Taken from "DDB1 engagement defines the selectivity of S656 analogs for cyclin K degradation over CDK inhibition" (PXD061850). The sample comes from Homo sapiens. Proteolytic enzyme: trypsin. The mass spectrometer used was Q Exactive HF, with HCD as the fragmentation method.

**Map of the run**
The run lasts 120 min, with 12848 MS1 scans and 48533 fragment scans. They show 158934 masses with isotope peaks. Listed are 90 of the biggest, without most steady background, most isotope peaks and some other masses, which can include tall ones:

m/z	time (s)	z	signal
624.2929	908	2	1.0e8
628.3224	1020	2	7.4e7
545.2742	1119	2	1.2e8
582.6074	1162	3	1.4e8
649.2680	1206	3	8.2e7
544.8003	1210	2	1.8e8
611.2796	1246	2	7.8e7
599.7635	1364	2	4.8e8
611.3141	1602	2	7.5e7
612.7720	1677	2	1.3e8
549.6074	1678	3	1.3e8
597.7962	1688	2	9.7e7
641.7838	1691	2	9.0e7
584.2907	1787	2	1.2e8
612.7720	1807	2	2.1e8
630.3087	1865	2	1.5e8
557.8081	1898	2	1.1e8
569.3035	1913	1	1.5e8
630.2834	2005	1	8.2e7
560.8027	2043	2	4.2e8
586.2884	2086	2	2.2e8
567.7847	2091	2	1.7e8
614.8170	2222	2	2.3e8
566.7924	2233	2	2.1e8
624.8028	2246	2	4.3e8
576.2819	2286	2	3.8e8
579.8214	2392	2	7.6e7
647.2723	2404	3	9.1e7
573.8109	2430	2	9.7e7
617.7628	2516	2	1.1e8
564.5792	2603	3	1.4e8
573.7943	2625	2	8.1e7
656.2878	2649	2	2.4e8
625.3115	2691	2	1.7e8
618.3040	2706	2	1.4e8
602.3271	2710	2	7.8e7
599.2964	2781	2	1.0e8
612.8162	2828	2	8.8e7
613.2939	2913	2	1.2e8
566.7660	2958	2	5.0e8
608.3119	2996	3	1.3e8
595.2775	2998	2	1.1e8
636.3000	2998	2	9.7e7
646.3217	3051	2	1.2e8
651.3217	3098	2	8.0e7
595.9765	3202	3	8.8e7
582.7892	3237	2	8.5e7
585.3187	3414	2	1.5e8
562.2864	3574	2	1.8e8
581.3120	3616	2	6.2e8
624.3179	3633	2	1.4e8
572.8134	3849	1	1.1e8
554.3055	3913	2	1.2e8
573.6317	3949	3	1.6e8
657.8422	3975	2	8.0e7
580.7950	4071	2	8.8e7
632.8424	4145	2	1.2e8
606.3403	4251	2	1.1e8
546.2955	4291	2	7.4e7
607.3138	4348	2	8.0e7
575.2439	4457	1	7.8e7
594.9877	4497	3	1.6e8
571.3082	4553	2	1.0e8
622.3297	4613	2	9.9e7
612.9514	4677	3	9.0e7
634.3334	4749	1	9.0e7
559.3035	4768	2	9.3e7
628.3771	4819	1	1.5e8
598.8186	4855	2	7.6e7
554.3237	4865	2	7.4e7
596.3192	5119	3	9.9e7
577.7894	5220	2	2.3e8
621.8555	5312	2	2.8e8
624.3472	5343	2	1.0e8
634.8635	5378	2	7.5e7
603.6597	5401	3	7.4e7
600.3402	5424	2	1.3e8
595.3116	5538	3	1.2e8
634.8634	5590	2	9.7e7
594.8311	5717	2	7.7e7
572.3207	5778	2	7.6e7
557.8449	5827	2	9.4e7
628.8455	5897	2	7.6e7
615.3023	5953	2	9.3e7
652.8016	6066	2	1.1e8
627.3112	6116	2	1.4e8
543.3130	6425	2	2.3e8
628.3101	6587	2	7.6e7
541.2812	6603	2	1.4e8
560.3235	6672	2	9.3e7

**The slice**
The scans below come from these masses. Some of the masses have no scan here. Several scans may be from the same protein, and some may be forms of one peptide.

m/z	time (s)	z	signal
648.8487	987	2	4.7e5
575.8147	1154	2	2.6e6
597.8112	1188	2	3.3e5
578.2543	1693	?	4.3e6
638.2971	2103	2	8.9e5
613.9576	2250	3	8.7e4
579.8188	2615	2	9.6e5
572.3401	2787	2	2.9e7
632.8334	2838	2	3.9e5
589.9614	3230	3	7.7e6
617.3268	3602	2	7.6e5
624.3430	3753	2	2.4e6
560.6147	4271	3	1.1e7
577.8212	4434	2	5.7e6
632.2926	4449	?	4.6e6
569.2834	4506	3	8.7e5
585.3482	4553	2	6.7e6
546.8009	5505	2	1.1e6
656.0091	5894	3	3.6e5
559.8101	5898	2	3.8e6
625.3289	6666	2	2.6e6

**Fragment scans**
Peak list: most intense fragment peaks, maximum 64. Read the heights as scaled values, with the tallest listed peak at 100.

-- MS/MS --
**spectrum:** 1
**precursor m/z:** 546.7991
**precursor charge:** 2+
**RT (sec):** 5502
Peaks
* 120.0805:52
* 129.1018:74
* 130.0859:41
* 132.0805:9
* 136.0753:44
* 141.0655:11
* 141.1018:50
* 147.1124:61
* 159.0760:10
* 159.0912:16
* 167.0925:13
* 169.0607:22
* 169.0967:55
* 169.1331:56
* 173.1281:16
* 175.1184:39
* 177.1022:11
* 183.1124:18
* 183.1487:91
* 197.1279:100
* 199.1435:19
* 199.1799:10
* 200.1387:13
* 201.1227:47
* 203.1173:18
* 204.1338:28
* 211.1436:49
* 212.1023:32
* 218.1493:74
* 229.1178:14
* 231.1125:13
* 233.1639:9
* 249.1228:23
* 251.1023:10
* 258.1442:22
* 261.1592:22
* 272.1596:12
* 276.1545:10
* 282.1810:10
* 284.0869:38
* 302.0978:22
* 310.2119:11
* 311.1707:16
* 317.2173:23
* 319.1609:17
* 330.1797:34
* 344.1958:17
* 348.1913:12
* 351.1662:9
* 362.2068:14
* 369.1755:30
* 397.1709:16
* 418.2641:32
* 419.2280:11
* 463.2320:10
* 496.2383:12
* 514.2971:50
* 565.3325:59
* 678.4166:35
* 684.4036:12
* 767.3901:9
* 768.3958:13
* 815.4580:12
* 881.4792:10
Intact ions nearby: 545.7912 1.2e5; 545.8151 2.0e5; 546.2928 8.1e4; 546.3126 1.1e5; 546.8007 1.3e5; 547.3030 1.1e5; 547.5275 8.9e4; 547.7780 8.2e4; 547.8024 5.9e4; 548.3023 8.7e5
Assignments: 147.1124 = y1, 218.1493 = y2, 317.2173 = y3, 418.2641 = y4, 565.3325 = y5, 678.4166 = y6, 302.0978 = b3, 129.1018 = y1-18, 130.0859 = y1-17, 200.1387 = y2-18, 201.1227 = y2-17, 169.0607 = b2-18, 284.0869 = b3-18, 397.1709 = b4-18, 159.0760 = a2, 272.1596 = internal-TVA, 330.1797 = internal-FTV-18, 344.1958 = internal-LFT-18, 348.1913 = internal-FTV, 362.2068 = internal-LFT, 419.2280 = internal-FTVA, 120.0805 = imm. F
Likeliest peptide: EGDLLFTVAK (99%)
Source protein: Eukaryotic translation initiation factor 3 subunit I (EIF3I, Q13347)

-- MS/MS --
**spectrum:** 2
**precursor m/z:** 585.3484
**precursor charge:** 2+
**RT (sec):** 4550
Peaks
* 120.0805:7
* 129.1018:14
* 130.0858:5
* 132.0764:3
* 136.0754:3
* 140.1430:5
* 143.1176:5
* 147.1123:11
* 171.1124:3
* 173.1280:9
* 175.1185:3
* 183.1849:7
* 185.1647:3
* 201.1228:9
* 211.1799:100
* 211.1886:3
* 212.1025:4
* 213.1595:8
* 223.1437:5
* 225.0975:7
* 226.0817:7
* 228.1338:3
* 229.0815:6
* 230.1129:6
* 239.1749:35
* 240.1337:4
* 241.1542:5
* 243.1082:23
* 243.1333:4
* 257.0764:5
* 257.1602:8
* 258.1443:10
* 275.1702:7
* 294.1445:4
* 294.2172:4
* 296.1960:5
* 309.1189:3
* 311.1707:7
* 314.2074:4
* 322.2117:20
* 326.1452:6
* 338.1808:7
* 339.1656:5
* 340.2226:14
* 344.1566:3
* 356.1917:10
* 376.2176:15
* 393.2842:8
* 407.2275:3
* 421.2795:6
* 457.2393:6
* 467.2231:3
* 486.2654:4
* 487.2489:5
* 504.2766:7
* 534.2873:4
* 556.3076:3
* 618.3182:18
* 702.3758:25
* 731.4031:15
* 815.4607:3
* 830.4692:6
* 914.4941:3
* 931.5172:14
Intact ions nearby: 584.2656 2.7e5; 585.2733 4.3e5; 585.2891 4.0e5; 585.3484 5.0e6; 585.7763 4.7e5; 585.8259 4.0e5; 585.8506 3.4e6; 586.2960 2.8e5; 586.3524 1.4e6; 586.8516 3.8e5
Assignments: 147.1123 = y1, 275.1702 = y2, 376.2176 = y3, 504.2766 = y4, 618.3182 = y5, 731.4031 = y6, 830.4692 = y7, 931.5172 = y8, 239.1749 = b2, 340.2226 = b3, 129.1018 = y1-18, 130.0858 = y1-17, 257.1602 = y2-18, 258.1443 = y2-17, 486.2654 = y4-18, 487.2489 = y4-17, 407.2275 = y7-17^2, 914.4941 = y8-17, 322.2117 = b3-18, 421.2795 = b4-18, 211.1799 = a2, 173.1280 = internal-TV-28, 185.1647 = internal-VI-28, 201.1228 = internal-TV, 212.1025 = internal-QT-18, 213.1595 = internal-VI, 228.1338 = internal-IN, 230.1129 = internal-QT, 243.1082 = internal-NQ, 296.1960 = internal-LTV-18, 314.2074 = internal-LTV, 326.1452 = internal-NQT-18, 344.1566 = internal-NQT, 356.1917 = internal-INQ, 457.2393 = internal-INQT
Likeliest peptide: (+26)-VLTVINQTQK (80%)
Source protein: Large ribosomal subunit protein uL29 (RPL35, P42766), if the peptide is right

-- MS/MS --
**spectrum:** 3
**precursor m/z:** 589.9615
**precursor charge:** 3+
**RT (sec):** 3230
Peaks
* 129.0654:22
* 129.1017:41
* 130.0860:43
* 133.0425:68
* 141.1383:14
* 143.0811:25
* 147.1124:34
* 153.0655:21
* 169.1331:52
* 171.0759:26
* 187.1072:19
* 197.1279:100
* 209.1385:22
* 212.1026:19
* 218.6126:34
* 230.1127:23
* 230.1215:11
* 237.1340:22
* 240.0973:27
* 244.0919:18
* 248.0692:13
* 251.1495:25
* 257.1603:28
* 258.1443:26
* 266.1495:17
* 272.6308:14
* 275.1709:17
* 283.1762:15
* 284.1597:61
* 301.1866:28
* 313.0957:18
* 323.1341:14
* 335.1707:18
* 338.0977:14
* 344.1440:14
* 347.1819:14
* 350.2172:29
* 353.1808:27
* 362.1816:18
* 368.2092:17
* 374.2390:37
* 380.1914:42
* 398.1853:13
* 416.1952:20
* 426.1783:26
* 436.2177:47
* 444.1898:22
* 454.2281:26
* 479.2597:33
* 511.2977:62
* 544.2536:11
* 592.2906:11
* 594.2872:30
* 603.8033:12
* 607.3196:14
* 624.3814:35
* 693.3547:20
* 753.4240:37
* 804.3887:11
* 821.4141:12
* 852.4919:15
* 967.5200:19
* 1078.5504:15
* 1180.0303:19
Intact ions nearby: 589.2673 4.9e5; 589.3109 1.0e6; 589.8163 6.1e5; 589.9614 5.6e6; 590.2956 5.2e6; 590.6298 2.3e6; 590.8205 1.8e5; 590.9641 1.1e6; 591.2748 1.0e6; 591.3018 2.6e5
Assignments: 147.1124 = y1, 275.1709 = y2, 374.2390 = y3, 511.2977 = y4, 624.3814 = y5, 753.4240 = y6, 852.4919 = y7, 967.5200 = y8, 197.1279 = b2, 284.1597 = b3, 444.1898 = b4, 129.1017 = y1-18, 130.0860 = y1-17, 257.1603 = y2-18, 258.1443 = y2-17, 368.2092 = y6-18^2, 1078.5504 = y9-17, 603.8033 = y10-17^2, 266.1495 = b3-18, 426.1783 = b4-18, 169.1331 = a2, 416.1952 = a4, 344.1440 = internal-DVE, 350.2172 = internal-LHV, 362.1816 = internal-ELH-18, 380.1914 = internal-ELH, 479.2597 = internal-VELH, 133.0425 = imm. C(cam)
Likeliest peptide: (+26)-IGSC(cam)TQQDVELHVQK (90%)
Source protein: Aspartate--tRNA ligase, cytoplasmic (DARS1, P14868)

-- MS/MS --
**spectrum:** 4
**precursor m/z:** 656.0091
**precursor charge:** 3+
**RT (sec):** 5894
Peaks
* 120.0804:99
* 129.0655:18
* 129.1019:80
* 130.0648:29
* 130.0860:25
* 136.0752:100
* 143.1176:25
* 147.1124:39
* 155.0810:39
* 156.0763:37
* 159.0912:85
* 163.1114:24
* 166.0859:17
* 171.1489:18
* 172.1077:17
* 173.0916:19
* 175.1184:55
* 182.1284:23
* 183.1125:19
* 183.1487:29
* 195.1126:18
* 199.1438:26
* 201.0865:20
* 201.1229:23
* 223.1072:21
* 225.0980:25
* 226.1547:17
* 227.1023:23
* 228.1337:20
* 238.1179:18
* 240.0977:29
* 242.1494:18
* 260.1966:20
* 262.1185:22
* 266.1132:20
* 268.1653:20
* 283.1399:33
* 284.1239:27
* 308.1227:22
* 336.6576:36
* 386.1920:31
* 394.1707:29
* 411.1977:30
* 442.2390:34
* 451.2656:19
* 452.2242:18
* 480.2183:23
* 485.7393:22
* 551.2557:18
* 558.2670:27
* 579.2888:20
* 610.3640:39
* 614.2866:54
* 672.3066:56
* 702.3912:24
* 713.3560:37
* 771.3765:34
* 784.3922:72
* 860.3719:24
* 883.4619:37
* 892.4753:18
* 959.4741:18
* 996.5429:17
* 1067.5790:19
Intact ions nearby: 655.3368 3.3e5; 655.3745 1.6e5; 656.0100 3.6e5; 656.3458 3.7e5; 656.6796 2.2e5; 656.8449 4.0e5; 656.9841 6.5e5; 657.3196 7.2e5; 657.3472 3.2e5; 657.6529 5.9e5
Assignments: 147.1124 = y1, 442.2390 = y4, 614.2866 = y6, 713.3560 = y7, 784.3922 = y8, 883.4619 = y9, 996.5429 = y10, 1067.5790 = y11, 155.0810 = b1, 283.1399 = b2, 411.1977 = b3, 558.2670 = b4, 672.3066 = b5, 771.3765 = b6, 129.1019 = y1-18, 130.0860 = y1-17, 266.1132 = b2-17, 394.1707 = b3-17, 228.1337 = internal-AVG, 120.0804 = imm. F
Likeliest peptide: (+26)-QQQFNVQALVAVGDHASK (90%)
Source protein: Aspartate--tRNA ligase, cytoplasmic (DARS1, P14868)

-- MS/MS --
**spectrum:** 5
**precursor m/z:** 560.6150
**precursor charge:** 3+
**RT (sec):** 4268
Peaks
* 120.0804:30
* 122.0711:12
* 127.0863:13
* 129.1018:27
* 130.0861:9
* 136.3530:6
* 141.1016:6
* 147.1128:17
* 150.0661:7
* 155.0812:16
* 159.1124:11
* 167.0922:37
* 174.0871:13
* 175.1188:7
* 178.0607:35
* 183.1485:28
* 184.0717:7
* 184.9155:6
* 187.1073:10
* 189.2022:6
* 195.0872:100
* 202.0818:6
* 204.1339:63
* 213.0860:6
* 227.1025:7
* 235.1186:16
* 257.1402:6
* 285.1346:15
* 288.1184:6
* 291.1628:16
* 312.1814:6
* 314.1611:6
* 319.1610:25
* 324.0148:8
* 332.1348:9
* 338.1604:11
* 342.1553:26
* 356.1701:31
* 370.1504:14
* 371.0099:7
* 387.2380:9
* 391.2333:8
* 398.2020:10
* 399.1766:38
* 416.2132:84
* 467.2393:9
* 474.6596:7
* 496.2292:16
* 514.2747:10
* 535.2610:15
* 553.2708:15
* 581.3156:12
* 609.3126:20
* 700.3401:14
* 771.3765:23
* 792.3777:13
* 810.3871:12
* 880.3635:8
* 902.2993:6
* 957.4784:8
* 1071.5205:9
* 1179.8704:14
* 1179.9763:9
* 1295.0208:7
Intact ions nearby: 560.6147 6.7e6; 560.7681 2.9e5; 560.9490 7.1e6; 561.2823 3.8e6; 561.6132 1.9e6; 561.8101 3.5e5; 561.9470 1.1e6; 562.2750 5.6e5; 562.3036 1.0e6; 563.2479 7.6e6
Assignments: 147.1128 = y1, 204.1339 = y2, 319.1610 = y3, 416.2132 = y4, 553.2708 = y5, 700.3401 = y6, 771.3765 = y7, 957.4784 = y9, 1071.5205 = y10, 195.0872 = b2, 342.1553 = b3, 399.1766 = b4, 496.2292 = b5, 609.3126 = b6, 810.3871 = b8, 129.1018 = y1-18, 130.0861 = y1-17, 187.1073 = y2-17, 398.2020 = y4-18, 535.2610 = y5-18, 792.3777 = b8-18, 167.0922 = a2, 314.1611 = a3, 581.3156 = a6, 127.0863 = internal-GP-28, 155.0812 = internal-GP, 174.0871 = internal-NS-28, 184.0717 = internal-NS-18, 202.0818 = internal-NS, 213.0860 = internal-PD, 235.1186 = internal-HP, 257.1402 = internal-HF-28, 285.1346 = internal-HF, 356.1701 = internal-AFH, 120.0804 = imm. F
Likeliest peptide: GHFGPINSVAFHPDGK (99%)
Source protein: Eukaryotic translation initiation factor 3 subunit I (EIF3I, Q13347)

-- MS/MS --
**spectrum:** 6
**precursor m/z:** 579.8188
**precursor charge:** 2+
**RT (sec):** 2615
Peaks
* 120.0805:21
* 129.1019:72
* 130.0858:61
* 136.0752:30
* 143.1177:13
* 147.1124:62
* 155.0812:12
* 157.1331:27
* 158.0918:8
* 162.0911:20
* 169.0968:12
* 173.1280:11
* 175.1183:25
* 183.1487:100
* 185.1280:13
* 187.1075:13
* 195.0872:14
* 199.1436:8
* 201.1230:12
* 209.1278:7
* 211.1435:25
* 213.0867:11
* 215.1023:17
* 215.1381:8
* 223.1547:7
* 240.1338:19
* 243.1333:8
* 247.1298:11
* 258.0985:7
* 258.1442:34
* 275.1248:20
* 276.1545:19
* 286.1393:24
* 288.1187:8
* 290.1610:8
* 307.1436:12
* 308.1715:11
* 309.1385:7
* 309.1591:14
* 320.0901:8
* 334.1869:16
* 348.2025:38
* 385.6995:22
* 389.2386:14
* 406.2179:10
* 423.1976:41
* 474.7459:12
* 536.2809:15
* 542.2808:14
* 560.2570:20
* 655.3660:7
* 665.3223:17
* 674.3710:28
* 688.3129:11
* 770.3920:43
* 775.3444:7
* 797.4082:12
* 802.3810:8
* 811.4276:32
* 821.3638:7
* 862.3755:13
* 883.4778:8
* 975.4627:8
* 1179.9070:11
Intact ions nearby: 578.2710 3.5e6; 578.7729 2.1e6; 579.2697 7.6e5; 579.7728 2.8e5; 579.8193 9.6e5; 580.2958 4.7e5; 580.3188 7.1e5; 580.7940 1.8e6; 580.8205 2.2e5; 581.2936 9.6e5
Assignments: 147.1124 = y1, 276.1545 = y2, 389.2386 = y3, 674.3710 = y6, 811.4276 = y7, 406.2179 = y7^2, 474.7459 = y8^2, 211.1435 = b2, 348.2025 = b3, 542.2808 = b5, 655.3660 = b6, 770.3920 = b7, 385.6995 = b7^2, 883.4778 = b8, 129.1019 = y1-18, 130.0858 = y1-17, 258.1442 = y2-18, 183.1487 = a2, 195.0872 = internal-HG, 215.1381 = internal-LE-28, 243.1333 = internal-LE, 247.1298 = internal-HH-28, 275.1248 = internal-HH, 286.1393 = internal-GID, 308.1715 = internal-HGI, 423.1976 = internal-HGID
Likeliest peptide: (+26)-ALHHGIDLEK (90%)
Source protein: Aspartate--tRNA ligase, cytoplasmic (DARS1, P14868)

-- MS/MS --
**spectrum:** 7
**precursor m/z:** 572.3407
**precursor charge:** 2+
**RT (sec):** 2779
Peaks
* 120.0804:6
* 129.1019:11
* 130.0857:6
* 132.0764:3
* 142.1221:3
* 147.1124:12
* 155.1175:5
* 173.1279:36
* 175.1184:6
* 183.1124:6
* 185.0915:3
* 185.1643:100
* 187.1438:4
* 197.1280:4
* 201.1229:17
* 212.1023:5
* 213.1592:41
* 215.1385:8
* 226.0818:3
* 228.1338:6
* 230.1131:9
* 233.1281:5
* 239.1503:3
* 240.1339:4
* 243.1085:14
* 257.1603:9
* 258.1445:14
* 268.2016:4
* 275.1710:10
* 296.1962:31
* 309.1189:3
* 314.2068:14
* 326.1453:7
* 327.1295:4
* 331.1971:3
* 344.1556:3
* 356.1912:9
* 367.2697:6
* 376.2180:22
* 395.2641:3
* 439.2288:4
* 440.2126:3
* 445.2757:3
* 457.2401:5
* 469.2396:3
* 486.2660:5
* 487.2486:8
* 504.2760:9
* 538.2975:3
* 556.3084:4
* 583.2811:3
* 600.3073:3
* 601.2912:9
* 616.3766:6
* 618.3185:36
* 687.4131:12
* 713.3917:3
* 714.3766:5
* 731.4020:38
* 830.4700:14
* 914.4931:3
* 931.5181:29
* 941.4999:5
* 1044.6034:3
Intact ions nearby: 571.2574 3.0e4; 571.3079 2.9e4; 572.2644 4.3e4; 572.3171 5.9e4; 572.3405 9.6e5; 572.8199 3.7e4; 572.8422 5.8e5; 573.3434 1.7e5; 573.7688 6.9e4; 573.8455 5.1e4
Assignments: 147.1124 = y1, 275.1710 = y2, 376.2180 = y3, 504.2760 = y4, 618.3185 = y5, 731.4020 = y6, 830.4700 = y7, 931.5181 = y8, 1044.6034 = y9, 213.1592 = b2, 314.2068 = b3, 129.1019 = y1-18, 130.0857 = y1-17, 257.1603 = y2-18, 258.1445 = y2-17, 486.2660 = y4-18, 487.2486 = y4-17, 600.3073 = y5-18, 601.2912 = y5-17, 713.3917 = y6-18, 714.3766 = y6-17, 914.4931 = y8-17, 296.1962 = b3-18, 395.2641 = b4-18, 185.1643 = a2, 173.1279 = internal-TV-28, 183.1124 = internal-TV-18, 187.1438 = internal-LT-28, 197.1280 = internal-LT-18, 201.1229 = internal-TV, 212.1023 = internal-QT-18, 215.1385 = internal-LT, 228.1338 = internal-IN, 230.1131 = internal-QT, 243.1085 = internal-NQ, 326.1453 = internal-NQT-18, 344.1556 = internal-NQT, 356.1912 = internal-INQ, 457.2401 = internal-INQT
Likeliest peptide: VLTVINQTQK (99%)
Source protein: Large ribosomal subunit protein uL29 (RPL35, P42766)

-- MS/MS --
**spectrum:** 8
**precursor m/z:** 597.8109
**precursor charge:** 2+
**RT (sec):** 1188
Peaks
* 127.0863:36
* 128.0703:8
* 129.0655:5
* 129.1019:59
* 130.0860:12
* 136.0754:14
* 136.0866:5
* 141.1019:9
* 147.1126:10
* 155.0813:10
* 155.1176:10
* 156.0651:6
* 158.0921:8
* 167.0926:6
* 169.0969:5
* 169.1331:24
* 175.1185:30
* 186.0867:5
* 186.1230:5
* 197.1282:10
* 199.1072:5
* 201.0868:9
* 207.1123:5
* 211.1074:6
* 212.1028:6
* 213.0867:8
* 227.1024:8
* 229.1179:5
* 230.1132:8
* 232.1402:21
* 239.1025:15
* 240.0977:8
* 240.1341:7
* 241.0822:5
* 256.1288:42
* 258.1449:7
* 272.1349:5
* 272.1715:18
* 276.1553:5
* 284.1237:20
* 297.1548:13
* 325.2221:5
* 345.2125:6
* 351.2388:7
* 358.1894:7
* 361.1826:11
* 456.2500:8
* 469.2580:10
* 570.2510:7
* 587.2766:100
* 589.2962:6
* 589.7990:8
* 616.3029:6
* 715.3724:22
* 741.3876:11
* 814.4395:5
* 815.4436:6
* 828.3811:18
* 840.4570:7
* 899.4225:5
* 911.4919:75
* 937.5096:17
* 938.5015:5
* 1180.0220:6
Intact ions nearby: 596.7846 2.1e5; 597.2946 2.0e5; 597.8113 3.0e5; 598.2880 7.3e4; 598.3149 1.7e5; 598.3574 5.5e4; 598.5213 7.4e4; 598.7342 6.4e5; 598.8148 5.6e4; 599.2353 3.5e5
Assignments: 175.1185 = y1, 232.1402 = y2, 361.1826 = y3, 587.2766 = y5, 715.3724 = y6, 358.1894 = y6^2, 814.4395 = y7, 911.4919 = y8, 456.2500 = y8^2, 155.0813 = b1, 284.1237 = b2, 158.0921 = y1-17, 570.2510 = y5-17, 127.0863 = a1, 256.1288 = a2, 589.2962 = parent-17^2, 169.1331 = internal-PV-28, 197.1282 = internal-PV, 199.1072 = internal-EP-28, 227.1024 = internal-EP, 325.2221 = internal-PVK, 589.7990 = parent-17^2 isotope
Likeliest peptide: (+26)-QEPVKPEEGR (90%)
Source protein: Transforming protein RhoA (RHOA, P61586)

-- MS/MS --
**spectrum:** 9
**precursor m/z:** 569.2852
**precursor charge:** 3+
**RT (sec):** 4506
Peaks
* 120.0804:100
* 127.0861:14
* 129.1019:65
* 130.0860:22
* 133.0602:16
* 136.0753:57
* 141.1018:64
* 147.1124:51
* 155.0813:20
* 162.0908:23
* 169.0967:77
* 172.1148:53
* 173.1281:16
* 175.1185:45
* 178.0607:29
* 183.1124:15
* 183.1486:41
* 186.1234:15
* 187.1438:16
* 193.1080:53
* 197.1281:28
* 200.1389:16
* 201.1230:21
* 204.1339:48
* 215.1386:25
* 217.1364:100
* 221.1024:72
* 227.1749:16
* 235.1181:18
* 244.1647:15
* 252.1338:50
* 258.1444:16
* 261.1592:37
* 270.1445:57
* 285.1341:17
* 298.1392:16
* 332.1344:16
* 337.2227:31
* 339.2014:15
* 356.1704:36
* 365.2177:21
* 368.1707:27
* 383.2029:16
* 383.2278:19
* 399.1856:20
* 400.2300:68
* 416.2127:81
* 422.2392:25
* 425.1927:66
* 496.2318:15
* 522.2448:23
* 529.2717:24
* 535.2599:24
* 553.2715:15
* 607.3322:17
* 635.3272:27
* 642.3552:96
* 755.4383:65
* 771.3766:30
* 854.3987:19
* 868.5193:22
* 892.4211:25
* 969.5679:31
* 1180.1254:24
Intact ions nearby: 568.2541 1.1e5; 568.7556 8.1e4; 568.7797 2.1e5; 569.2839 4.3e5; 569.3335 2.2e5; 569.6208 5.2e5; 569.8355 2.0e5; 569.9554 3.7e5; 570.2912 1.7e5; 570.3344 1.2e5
Compared with scan 5, this peptide measures about 26.01 Da heavier. The peaks in common include that scan's y1, y2, y4, y5 and y7. Moved by the same mass: that scan's b2 to 221.1024, b3 to 368.1707, b4 to 425.1927, b5 to 522.2448, b6 to 635.3272.
Assignments: 147.1124 = y1, 204.1339 = y2, 416.2127 = y4, 553.2715 = y5, 771.3766 = y7, 221.1024 = b2, 368.1707 = b3, 425.1927 = b4, 522.2448 = b5, 635.3272 = b6, 129.1019 = y1-18, 130.0860 = y1-17, 186.1234 = y2-18, 399.1856 = y4-17, 535.2599 = y5-18, 193.1080 = a2, 607.3322 = a6, 258.1444 = internal-SVA, 356.1704 = internal-AFH, 120.0804 = imm. F
Likeliest peptide: (+26)-GHFGPINSVAFHPDGK (90%)
Source protein: Eukaryotic translation initiation factor 3 subunit I (EIF3I, Q13347)

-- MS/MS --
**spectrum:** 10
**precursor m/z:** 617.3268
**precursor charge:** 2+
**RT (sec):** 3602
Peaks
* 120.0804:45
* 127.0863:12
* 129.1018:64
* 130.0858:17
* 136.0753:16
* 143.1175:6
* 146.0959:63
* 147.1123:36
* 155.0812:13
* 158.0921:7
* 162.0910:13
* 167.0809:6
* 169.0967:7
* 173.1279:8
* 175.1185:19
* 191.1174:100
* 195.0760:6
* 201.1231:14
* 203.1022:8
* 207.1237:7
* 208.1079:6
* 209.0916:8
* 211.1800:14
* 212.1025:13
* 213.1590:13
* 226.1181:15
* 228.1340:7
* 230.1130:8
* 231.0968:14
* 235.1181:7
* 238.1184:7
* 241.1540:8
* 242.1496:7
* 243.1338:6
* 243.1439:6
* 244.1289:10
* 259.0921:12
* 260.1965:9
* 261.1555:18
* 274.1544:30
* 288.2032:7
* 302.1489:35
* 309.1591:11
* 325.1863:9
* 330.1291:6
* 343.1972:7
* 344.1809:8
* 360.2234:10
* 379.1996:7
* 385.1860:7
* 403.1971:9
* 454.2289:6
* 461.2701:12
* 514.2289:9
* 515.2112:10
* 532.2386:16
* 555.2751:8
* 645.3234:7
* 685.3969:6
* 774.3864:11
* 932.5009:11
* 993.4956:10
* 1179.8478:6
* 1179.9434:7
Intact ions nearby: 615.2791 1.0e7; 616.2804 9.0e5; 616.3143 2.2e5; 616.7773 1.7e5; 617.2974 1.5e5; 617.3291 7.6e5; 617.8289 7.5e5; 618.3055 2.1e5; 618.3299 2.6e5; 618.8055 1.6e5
Assignments: 147.1123 = y1, 261.1555 = y2, 360.2234 = y3, 461.2701 = y4, 932.5009 = y8, 302.1489 = b2, 403.1971 = b3, 532.2386 = b4, 645.3234 = b5, 129.1018 = y1-18, 130.0858 = y1-17, 243.1439 = y2-18, 244.1289 = y2-17, 343.1972 = y3-17, 385.1860 = b3-18, 514.2289 = b4-18, 515.2112 = b4-17, 146.0959 = a1, 274.1544 = a2, 344.1809 = internal-TEI, 120.0804 = imm. F
Likeliest peptide: (+26)-FQTEIQTVNK (90%)
Source protein: Aspartate--tRNA ligase, cytoplasmic (DARS1, P14868)

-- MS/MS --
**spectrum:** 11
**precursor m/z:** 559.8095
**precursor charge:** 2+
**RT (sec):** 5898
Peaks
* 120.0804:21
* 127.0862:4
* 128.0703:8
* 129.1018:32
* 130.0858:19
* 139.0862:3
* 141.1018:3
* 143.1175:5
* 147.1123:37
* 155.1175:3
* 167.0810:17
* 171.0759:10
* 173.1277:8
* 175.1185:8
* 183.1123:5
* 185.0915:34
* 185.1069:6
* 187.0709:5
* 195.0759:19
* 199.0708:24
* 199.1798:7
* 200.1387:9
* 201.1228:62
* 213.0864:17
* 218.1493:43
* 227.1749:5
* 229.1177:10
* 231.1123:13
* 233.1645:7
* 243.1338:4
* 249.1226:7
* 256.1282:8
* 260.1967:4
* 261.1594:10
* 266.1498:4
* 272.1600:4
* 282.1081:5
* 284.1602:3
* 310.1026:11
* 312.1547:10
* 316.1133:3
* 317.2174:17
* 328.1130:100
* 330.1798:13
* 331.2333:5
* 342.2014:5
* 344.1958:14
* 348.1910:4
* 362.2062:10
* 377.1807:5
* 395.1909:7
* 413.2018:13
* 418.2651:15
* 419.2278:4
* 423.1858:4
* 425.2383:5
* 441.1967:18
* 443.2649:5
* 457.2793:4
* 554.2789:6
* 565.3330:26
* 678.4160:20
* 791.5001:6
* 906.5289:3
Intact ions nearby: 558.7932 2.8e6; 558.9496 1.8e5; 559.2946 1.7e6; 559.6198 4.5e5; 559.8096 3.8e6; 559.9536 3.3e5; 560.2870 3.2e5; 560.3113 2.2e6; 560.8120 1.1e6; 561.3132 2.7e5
Against scan 1, the neutral mass is about 26.02 Da heavier. Recurring here: that scan's y1, y2, y3, y4, y5 and y6. Moved by the same mass: that scan's b3 to 328.1130.
Assignments: 147.1123 = y1, 218.1493 = y2, 317.2174 = y3, 418.2651 = y4, 565.3330 = y5, 678.4160 = y6, 791.5001 = y7, 906.5289 = y8, 213.0864 = b2, 328.1130 = b3, 441.1967 = b4, 554.2789 = b5, 129.1018 = y1-18, 130.0858 = y1-17, 200.1387 = y2-18, 201.1228 = y2-17, 195.0759 = b2-18, 310.1026 = b3-18, 423.1858 = b4-18, 128.0703 = a1, 185.0915 = a2, 413.2018 = a4, 199.1798 = internal-LL-28, 227.1749 = internal-LL, 229.1177 = internal-DL, 231.1123 = internal-FT-18, 233.1645 = internal-LF-28, 249.1226 = internal-FT, 261.1594 = internal-LF, 272.1600 = internal-TVA, 330.1798 = internal-FTV-18, 342.2014 = internal-DLL, 344.1958 = internal-LFT-18, 348.1910 = internal-FTV, 362.2062 = internal-LFT, 419.2278 = internal-FTVA, 120.0804 = imm. F
Likeliest peptide: (+26)-EGDLLFTVAK (85%)
Source protein: Eukaryotic translation initiation factor 3 subunit I (EIF3I, Q13347)

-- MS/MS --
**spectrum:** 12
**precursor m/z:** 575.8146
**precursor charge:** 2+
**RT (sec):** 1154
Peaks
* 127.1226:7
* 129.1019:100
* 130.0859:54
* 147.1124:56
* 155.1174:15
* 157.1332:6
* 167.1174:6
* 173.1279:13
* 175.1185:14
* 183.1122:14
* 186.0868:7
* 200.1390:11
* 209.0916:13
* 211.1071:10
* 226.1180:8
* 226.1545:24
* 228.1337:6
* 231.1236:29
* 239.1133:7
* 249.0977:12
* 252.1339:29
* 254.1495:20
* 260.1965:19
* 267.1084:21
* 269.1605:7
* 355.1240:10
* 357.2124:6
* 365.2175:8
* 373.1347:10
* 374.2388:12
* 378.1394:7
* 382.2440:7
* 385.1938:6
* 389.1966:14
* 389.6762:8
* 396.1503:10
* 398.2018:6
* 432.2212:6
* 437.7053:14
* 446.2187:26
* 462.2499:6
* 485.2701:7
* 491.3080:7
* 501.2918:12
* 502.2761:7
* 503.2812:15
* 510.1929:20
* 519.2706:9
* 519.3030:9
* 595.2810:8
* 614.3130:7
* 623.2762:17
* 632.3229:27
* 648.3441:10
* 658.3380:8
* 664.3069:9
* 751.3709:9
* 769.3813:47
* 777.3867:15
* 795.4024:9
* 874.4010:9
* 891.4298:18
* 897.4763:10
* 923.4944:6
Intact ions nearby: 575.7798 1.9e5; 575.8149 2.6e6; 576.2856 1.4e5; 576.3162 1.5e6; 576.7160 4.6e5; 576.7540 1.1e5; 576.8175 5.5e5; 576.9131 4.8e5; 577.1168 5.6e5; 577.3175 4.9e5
Assignments: none made
Likeliest peptide: unassigned

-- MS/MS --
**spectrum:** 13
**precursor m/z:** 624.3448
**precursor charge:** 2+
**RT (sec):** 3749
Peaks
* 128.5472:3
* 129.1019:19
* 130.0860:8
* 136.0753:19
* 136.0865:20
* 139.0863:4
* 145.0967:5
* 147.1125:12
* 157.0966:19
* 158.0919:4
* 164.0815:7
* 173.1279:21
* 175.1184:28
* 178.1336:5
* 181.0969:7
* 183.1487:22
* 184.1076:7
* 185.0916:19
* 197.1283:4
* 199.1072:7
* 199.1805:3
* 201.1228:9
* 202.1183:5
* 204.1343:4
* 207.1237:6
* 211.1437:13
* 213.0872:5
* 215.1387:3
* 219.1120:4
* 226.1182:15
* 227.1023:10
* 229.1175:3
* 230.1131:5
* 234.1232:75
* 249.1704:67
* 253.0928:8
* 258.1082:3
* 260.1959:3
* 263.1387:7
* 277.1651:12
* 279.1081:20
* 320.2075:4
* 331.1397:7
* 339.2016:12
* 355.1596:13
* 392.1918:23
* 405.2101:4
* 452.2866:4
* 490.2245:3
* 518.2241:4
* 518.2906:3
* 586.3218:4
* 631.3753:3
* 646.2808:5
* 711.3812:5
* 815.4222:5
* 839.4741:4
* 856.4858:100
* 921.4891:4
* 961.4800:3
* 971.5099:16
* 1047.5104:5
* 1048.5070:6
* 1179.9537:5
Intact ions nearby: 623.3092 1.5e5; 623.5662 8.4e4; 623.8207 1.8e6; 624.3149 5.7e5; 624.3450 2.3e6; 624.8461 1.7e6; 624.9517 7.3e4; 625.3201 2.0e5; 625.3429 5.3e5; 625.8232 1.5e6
Assignments: 175.1184 = y1, 405.2101 = y3, 518.2906 = y4, 631.3753 = y5, 856.4858 = y7, 971.5099 = y8, 277.1651 = b2, 392.1918 = b3, 158.0919 = y1-17, 249.1704 = a2, 339.2016 = internal-PQL, 452.2866 = internal-PQLL
Likeliest peptide: (+26)-IHDPQLLTER (90%)
Source protein: Aspartate--tRNA ligase, cytoplasmic (DARS1, P14868)

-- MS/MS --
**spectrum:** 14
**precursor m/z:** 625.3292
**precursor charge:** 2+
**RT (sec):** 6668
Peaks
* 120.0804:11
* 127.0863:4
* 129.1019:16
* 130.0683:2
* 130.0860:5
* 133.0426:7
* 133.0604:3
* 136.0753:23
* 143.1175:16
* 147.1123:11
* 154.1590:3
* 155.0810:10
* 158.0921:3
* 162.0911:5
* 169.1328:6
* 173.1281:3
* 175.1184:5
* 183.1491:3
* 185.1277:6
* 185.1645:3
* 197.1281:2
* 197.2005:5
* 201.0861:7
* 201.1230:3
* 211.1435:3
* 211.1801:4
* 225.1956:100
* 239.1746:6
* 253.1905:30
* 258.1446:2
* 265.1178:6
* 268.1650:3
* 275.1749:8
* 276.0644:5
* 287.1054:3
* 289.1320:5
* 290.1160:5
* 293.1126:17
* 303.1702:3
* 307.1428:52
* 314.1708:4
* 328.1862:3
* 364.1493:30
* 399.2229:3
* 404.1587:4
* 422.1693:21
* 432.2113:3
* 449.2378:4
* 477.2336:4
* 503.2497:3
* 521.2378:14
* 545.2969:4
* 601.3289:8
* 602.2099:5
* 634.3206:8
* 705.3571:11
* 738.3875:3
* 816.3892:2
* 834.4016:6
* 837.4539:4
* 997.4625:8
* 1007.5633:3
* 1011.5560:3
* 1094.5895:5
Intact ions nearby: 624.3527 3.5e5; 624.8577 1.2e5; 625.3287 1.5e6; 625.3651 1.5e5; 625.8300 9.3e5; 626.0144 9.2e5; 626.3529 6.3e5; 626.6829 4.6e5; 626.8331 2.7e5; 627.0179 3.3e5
Assignments: 147.1123 = y1, 307.1428 = y2, 422.1693 = y3, 521.2378 = y4, 634.3206 = y5, 705.3571 = y6, 834.4016 = y7, 997.4625 = y8, 253.1905 = b2, 545.2969 = b4, 129.1019 = y1-18, 130.0860 = y1-17, 289.1320 = y2-18, 290.1160 = y2-17, 404.1587 = y3-18, 816.3892 = y7-18, 225.1956 = a2, 185.1277 = internal-AL, 201.0861 = internal-EA, 265.1178 = internal-YE-28, 276.0644 = internal-DC(cam), 293.1126 = internal-YE, 314.1708 = internal-EAL, 328.1862 = internal-LVD, 364.1493 = internal-YEA, 399.2229 = internal-ALVD, 477.2336 = internal-LYEA, 133.0426 = imm. C(cam), 136.0753 = imm. Y
Likeliest peptide: (+26)-LLYEALVDC(cam)K (85%)
Source protein: Eukaryotic translation initiation factor 3 subunit M (EIF3M, Q7L2H7)

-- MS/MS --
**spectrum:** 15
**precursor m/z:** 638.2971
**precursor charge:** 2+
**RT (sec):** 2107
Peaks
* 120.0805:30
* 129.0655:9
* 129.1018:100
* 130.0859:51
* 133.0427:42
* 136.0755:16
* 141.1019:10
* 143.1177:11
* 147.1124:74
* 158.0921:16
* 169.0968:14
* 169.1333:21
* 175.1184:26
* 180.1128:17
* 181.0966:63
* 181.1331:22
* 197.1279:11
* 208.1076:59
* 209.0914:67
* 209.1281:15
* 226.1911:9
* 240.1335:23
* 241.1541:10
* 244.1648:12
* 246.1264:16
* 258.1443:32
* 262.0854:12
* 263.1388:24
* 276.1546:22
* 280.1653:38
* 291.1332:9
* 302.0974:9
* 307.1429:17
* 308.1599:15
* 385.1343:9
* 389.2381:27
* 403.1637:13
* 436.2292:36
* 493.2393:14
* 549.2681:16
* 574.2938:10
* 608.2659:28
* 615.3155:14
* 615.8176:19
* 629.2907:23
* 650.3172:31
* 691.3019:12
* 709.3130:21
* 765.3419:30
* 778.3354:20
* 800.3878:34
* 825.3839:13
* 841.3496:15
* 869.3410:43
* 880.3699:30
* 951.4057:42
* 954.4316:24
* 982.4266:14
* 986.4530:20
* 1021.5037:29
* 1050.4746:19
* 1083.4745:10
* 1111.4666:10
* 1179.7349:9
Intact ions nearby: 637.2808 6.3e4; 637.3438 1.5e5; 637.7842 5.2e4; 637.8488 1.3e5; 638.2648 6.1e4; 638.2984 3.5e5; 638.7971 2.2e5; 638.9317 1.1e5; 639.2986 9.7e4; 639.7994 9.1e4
Assignments: 147.1124 = y1, 276.1546 = y2, 389.2381 = y3, 549.2681 = y4, 650.3172 = y5, 765.3419 = y6, 880.3699 = y7, 951.4057 = y8, 1050.4746 = y9, 129.1018 = y1-18, 130.0859 = y1-17, 258.1443 = y2-18, 208.1076 = b2-18, 209.0914 = b2-17, 308.1599 = b3-17, 493.2393 = b5-18, 608.2659 = b6-18, 709.3130 = b7-18, 869.3410 = b8-18, 982.4266 = b9-18, 1111.4666 = b10-18, 629.2907 = parent-18^2, 169.1333 = internal-PV-28, 197.1279 = internal-PV, 262.0854 = internal-TC(cam), 302.0974 = internal-ADD, 403.1637 = internal-C(cam)LE, 133.0427 = imm. C(cam)
Likeliest peptide: QPVADDTC(cam)LEK (99%)
Source protein: Integrator complex assembly factor BRAT1 (BRAT1, Q6PJG6)

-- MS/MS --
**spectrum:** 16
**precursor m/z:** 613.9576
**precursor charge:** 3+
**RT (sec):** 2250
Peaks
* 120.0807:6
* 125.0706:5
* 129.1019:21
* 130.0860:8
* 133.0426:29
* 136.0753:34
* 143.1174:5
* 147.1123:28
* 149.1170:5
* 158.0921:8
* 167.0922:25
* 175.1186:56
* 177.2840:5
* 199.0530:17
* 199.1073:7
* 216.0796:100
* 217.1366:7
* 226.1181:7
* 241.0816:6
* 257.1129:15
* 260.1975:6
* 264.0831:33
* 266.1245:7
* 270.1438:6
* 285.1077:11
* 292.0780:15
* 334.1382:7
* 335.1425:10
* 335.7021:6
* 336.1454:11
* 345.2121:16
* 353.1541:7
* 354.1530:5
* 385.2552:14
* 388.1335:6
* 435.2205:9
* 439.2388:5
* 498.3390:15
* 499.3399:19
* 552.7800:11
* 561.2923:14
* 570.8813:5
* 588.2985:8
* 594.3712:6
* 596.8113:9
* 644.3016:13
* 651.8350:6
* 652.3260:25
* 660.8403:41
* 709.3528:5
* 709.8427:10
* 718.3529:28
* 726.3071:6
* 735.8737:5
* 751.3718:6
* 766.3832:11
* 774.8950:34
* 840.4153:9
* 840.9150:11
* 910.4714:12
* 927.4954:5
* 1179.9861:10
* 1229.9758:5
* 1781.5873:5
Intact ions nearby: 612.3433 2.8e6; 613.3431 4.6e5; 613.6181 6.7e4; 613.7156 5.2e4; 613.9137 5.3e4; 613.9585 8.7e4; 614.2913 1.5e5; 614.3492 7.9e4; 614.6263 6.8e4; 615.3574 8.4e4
Assignments: 175.1186 = y1, 385.2552 = y3, 335.7021 = y5^2, 927.4954 = y7, 561.2923 = y8^2, 596.8113 = y9^2, 660.8403 = y10^2, 718.3529 = y11^2, 774.8950 = y12^2, 840.4153 = y13^2, 292.0780 = b2, 158.0921 = y1-17, 910.4714 = y7-17, 552.7800 = y8-17^2, 588.2985 = y9-17^2, 651.8350 = y10-18^2, 652.3260 = y10-17^2, 709.3528 = y11-18^2, 709.8427 = y11-17^2, 766.3832 = y12-17^2, 133.0426 = a1, 264.0831 = a2, 266.1245 = internal-AH(cam), 840.9150 = y13^2 isotope
Likeliest peptide: C(cam)MIDQAH(cam)QEERPIR (75%)
Source protein: Eukaryotic translation initiation factor 3 subunit K (EIF3K, Q9UBQ5), if the peptide is right

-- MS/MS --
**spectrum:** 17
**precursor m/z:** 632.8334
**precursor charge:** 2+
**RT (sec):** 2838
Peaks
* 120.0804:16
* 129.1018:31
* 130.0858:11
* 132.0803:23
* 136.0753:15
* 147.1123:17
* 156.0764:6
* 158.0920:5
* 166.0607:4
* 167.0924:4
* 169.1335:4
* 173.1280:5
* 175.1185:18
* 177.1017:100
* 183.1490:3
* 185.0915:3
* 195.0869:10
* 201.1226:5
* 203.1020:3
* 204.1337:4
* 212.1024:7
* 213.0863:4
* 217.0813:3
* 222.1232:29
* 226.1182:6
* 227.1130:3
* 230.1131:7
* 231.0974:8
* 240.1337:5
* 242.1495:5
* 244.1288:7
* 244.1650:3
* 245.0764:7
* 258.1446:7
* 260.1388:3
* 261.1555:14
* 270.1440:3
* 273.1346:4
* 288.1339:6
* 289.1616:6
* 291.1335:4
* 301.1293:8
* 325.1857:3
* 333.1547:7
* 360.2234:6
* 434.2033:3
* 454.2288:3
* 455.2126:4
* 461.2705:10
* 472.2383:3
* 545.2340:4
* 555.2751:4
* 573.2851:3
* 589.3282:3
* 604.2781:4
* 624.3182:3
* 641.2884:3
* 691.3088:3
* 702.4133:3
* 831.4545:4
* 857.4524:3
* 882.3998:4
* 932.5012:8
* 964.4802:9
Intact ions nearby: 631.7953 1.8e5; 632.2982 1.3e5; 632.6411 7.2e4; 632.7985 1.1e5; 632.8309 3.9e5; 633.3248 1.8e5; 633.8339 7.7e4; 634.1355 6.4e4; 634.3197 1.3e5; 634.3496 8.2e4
Against scan 10, the neutral mass is about 31.01 Da heavier. Recurring here: that scan's y1, y2, y3, y4 and y8. Shifted by that mass: that scan's b2 to 333.1547, b3 to 434.2033.
Assignments: 147.1123 = y1, 261.1555 = y2, 360.2234 = y3, 461.2705 = y4, 589.3282 = y5, 702.4133 = y6, 831.4545 = y7, 932.5012 = y8, 333.1547 = b2, 434.2033 = b3, 129.1018 = y1-18, 130.0858 = y1-17, 244.1288 = y2-17, 545.2340 = b4-18, 177.1017 = a1, 624.3182 = parent-17^2, 173.1280 = internal-TV-28, 201.1226 = internal-TV, 203.1020 = internal-TE-28, 212.1024 = internal-QT-18, 213.0863 = internal-TE-18, 230.1131 = internal-QT, 231.0974 = internal-TE, 242.1495 = internal-IQ, 472.2383 = internal-QTEI, 120.0804 = imm. F
Likeliest peptide: (cam)-FQTEIQTVNK (75%)
Source protein: Aspartate--tRNA ligase, cytoplasmic (DARS1, P14868), if the peptide is right

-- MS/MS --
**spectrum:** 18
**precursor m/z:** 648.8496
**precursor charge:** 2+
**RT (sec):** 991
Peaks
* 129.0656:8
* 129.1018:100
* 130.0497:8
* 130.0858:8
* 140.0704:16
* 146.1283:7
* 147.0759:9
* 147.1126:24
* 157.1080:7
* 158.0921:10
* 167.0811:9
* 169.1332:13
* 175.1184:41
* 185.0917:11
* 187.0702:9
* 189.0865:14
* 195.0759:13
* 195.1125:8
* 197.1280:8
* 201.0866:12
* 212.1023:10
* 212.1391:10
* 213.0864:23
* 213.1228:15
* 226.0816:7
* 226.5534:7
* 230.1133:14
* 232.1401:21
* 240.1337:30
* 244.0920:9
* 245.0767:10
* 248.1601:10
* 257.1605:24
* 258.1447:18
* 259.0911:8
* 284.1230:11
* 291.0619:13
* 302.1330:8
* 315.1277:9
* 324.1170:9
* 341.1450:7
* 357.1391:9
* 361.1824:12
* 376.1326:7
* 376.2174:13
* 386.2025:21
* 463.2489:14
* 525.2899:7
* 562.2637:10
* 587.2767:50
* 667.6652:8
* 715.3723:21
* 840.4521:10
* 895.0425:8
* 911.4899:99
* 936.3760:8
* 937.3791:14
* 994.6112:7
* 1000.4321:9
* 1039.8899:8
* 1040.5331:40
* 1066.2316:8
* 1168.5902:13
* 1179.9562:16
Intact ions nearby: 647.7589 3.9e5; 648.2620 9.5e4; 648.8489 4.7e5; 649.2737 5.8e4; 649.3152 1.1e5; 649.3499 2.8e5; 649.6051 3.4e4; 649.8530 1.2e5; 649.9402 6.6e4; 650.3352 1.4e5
Compared with scan 8, this peptide measures about 102.08 Da heavier. The peaks in common include that scan's y1, y2, y3, y5, y6 and y8. Shifted by that mass: that scan's b1 to 257.1605 (b2 here), b2 to 386.2025 (b3 here).
Assignments: 175.1184 = y1, 232.1401 = y2, 361.1824 = y3, 587.2767 = y5, 715.3723 = y6, 911.4899 = y8, 1040.5331 = y9, 1168.5902 = y10, 257.1605 = b2, 386.2025 = b3, 157.1080 = y1-18, 158.0921 = y1-17, 240.1337 = b2-17
Likeliest peptide: KQEPVKPEEGR (99%)
Source protein: Transforming protein RhoA (RHOA, P61586)

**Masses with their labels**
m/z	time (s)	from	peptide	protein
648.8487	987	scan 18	KQEPVKPEEGR	RHOA
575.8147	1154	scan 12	no label	-
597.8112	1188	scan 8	(+26)-QEPVKPEEGR	RHOA
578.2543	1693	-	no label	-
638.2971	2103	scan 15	QPVADDTC(cam)LEK	BRAT1
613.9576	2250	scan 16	C(cam)MIDQAH(cam)QEERPIR (uncertain)	EIF3K, if the peptide is right
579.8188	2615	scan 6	(+26)-ALHHGIDLEK	DARS1
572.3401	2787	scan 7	VLTVINQTQK	RPL35
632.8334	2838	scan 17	(cam)-FQTEIQTVNK (uncertain)	DARS1, if the peptide is right
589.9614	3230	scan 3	(+26)-IGSC(cam)TQQDVELHVQK	DARS1
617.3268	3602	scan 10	(+26)-FQTEIQTVNK	DARS1
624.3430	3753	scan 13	(+26)-IHDPQLLTER	DARS1
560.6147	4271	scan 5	GHFGPINSVAFHPDGK	EIF3I
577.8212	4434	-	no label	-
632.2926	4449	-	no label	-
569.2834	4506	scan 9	(+26)-GHFGPINSVAFHPDGK	EIF3I
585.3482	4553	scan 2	(+26)-VLTVINQTQK (uncertain)	RPL35, if the peptide is right
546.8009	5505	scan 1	EGDLLFTVAK	EIF3I
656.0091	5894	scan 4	(+26)-QQQFNVQALVAVGDHASK	DARS1
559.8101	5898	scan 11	(+26)-EGDLLFTVAK	EIF3I
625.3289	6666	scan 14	(+26)-LLYEALVDC(cam)K	EIF3M

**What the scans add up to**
- Scans 1, 5, 9 and 11: 2 peptides of Eukaryotic translation initiation factor 3 subunit I (EIF3I, Q13347). These scans cover residues 21-30 and 283-298 of its 325 residues.
- Scans 3, 4, 6, 10 and 13: 5 peptides of Aspartate--tRNA ligase, cytoplasmic (DARS1, P14868). These scans cover residues 82-99, 127-141, 321-330 and 432-451 of its 501 residues. Scan 17 may belong here too.
- Scans 8 and 18: 2 peptides of Transforming protein RhoA (RHOA, P61586). These scans cover residues 135-145 of its 193 residues.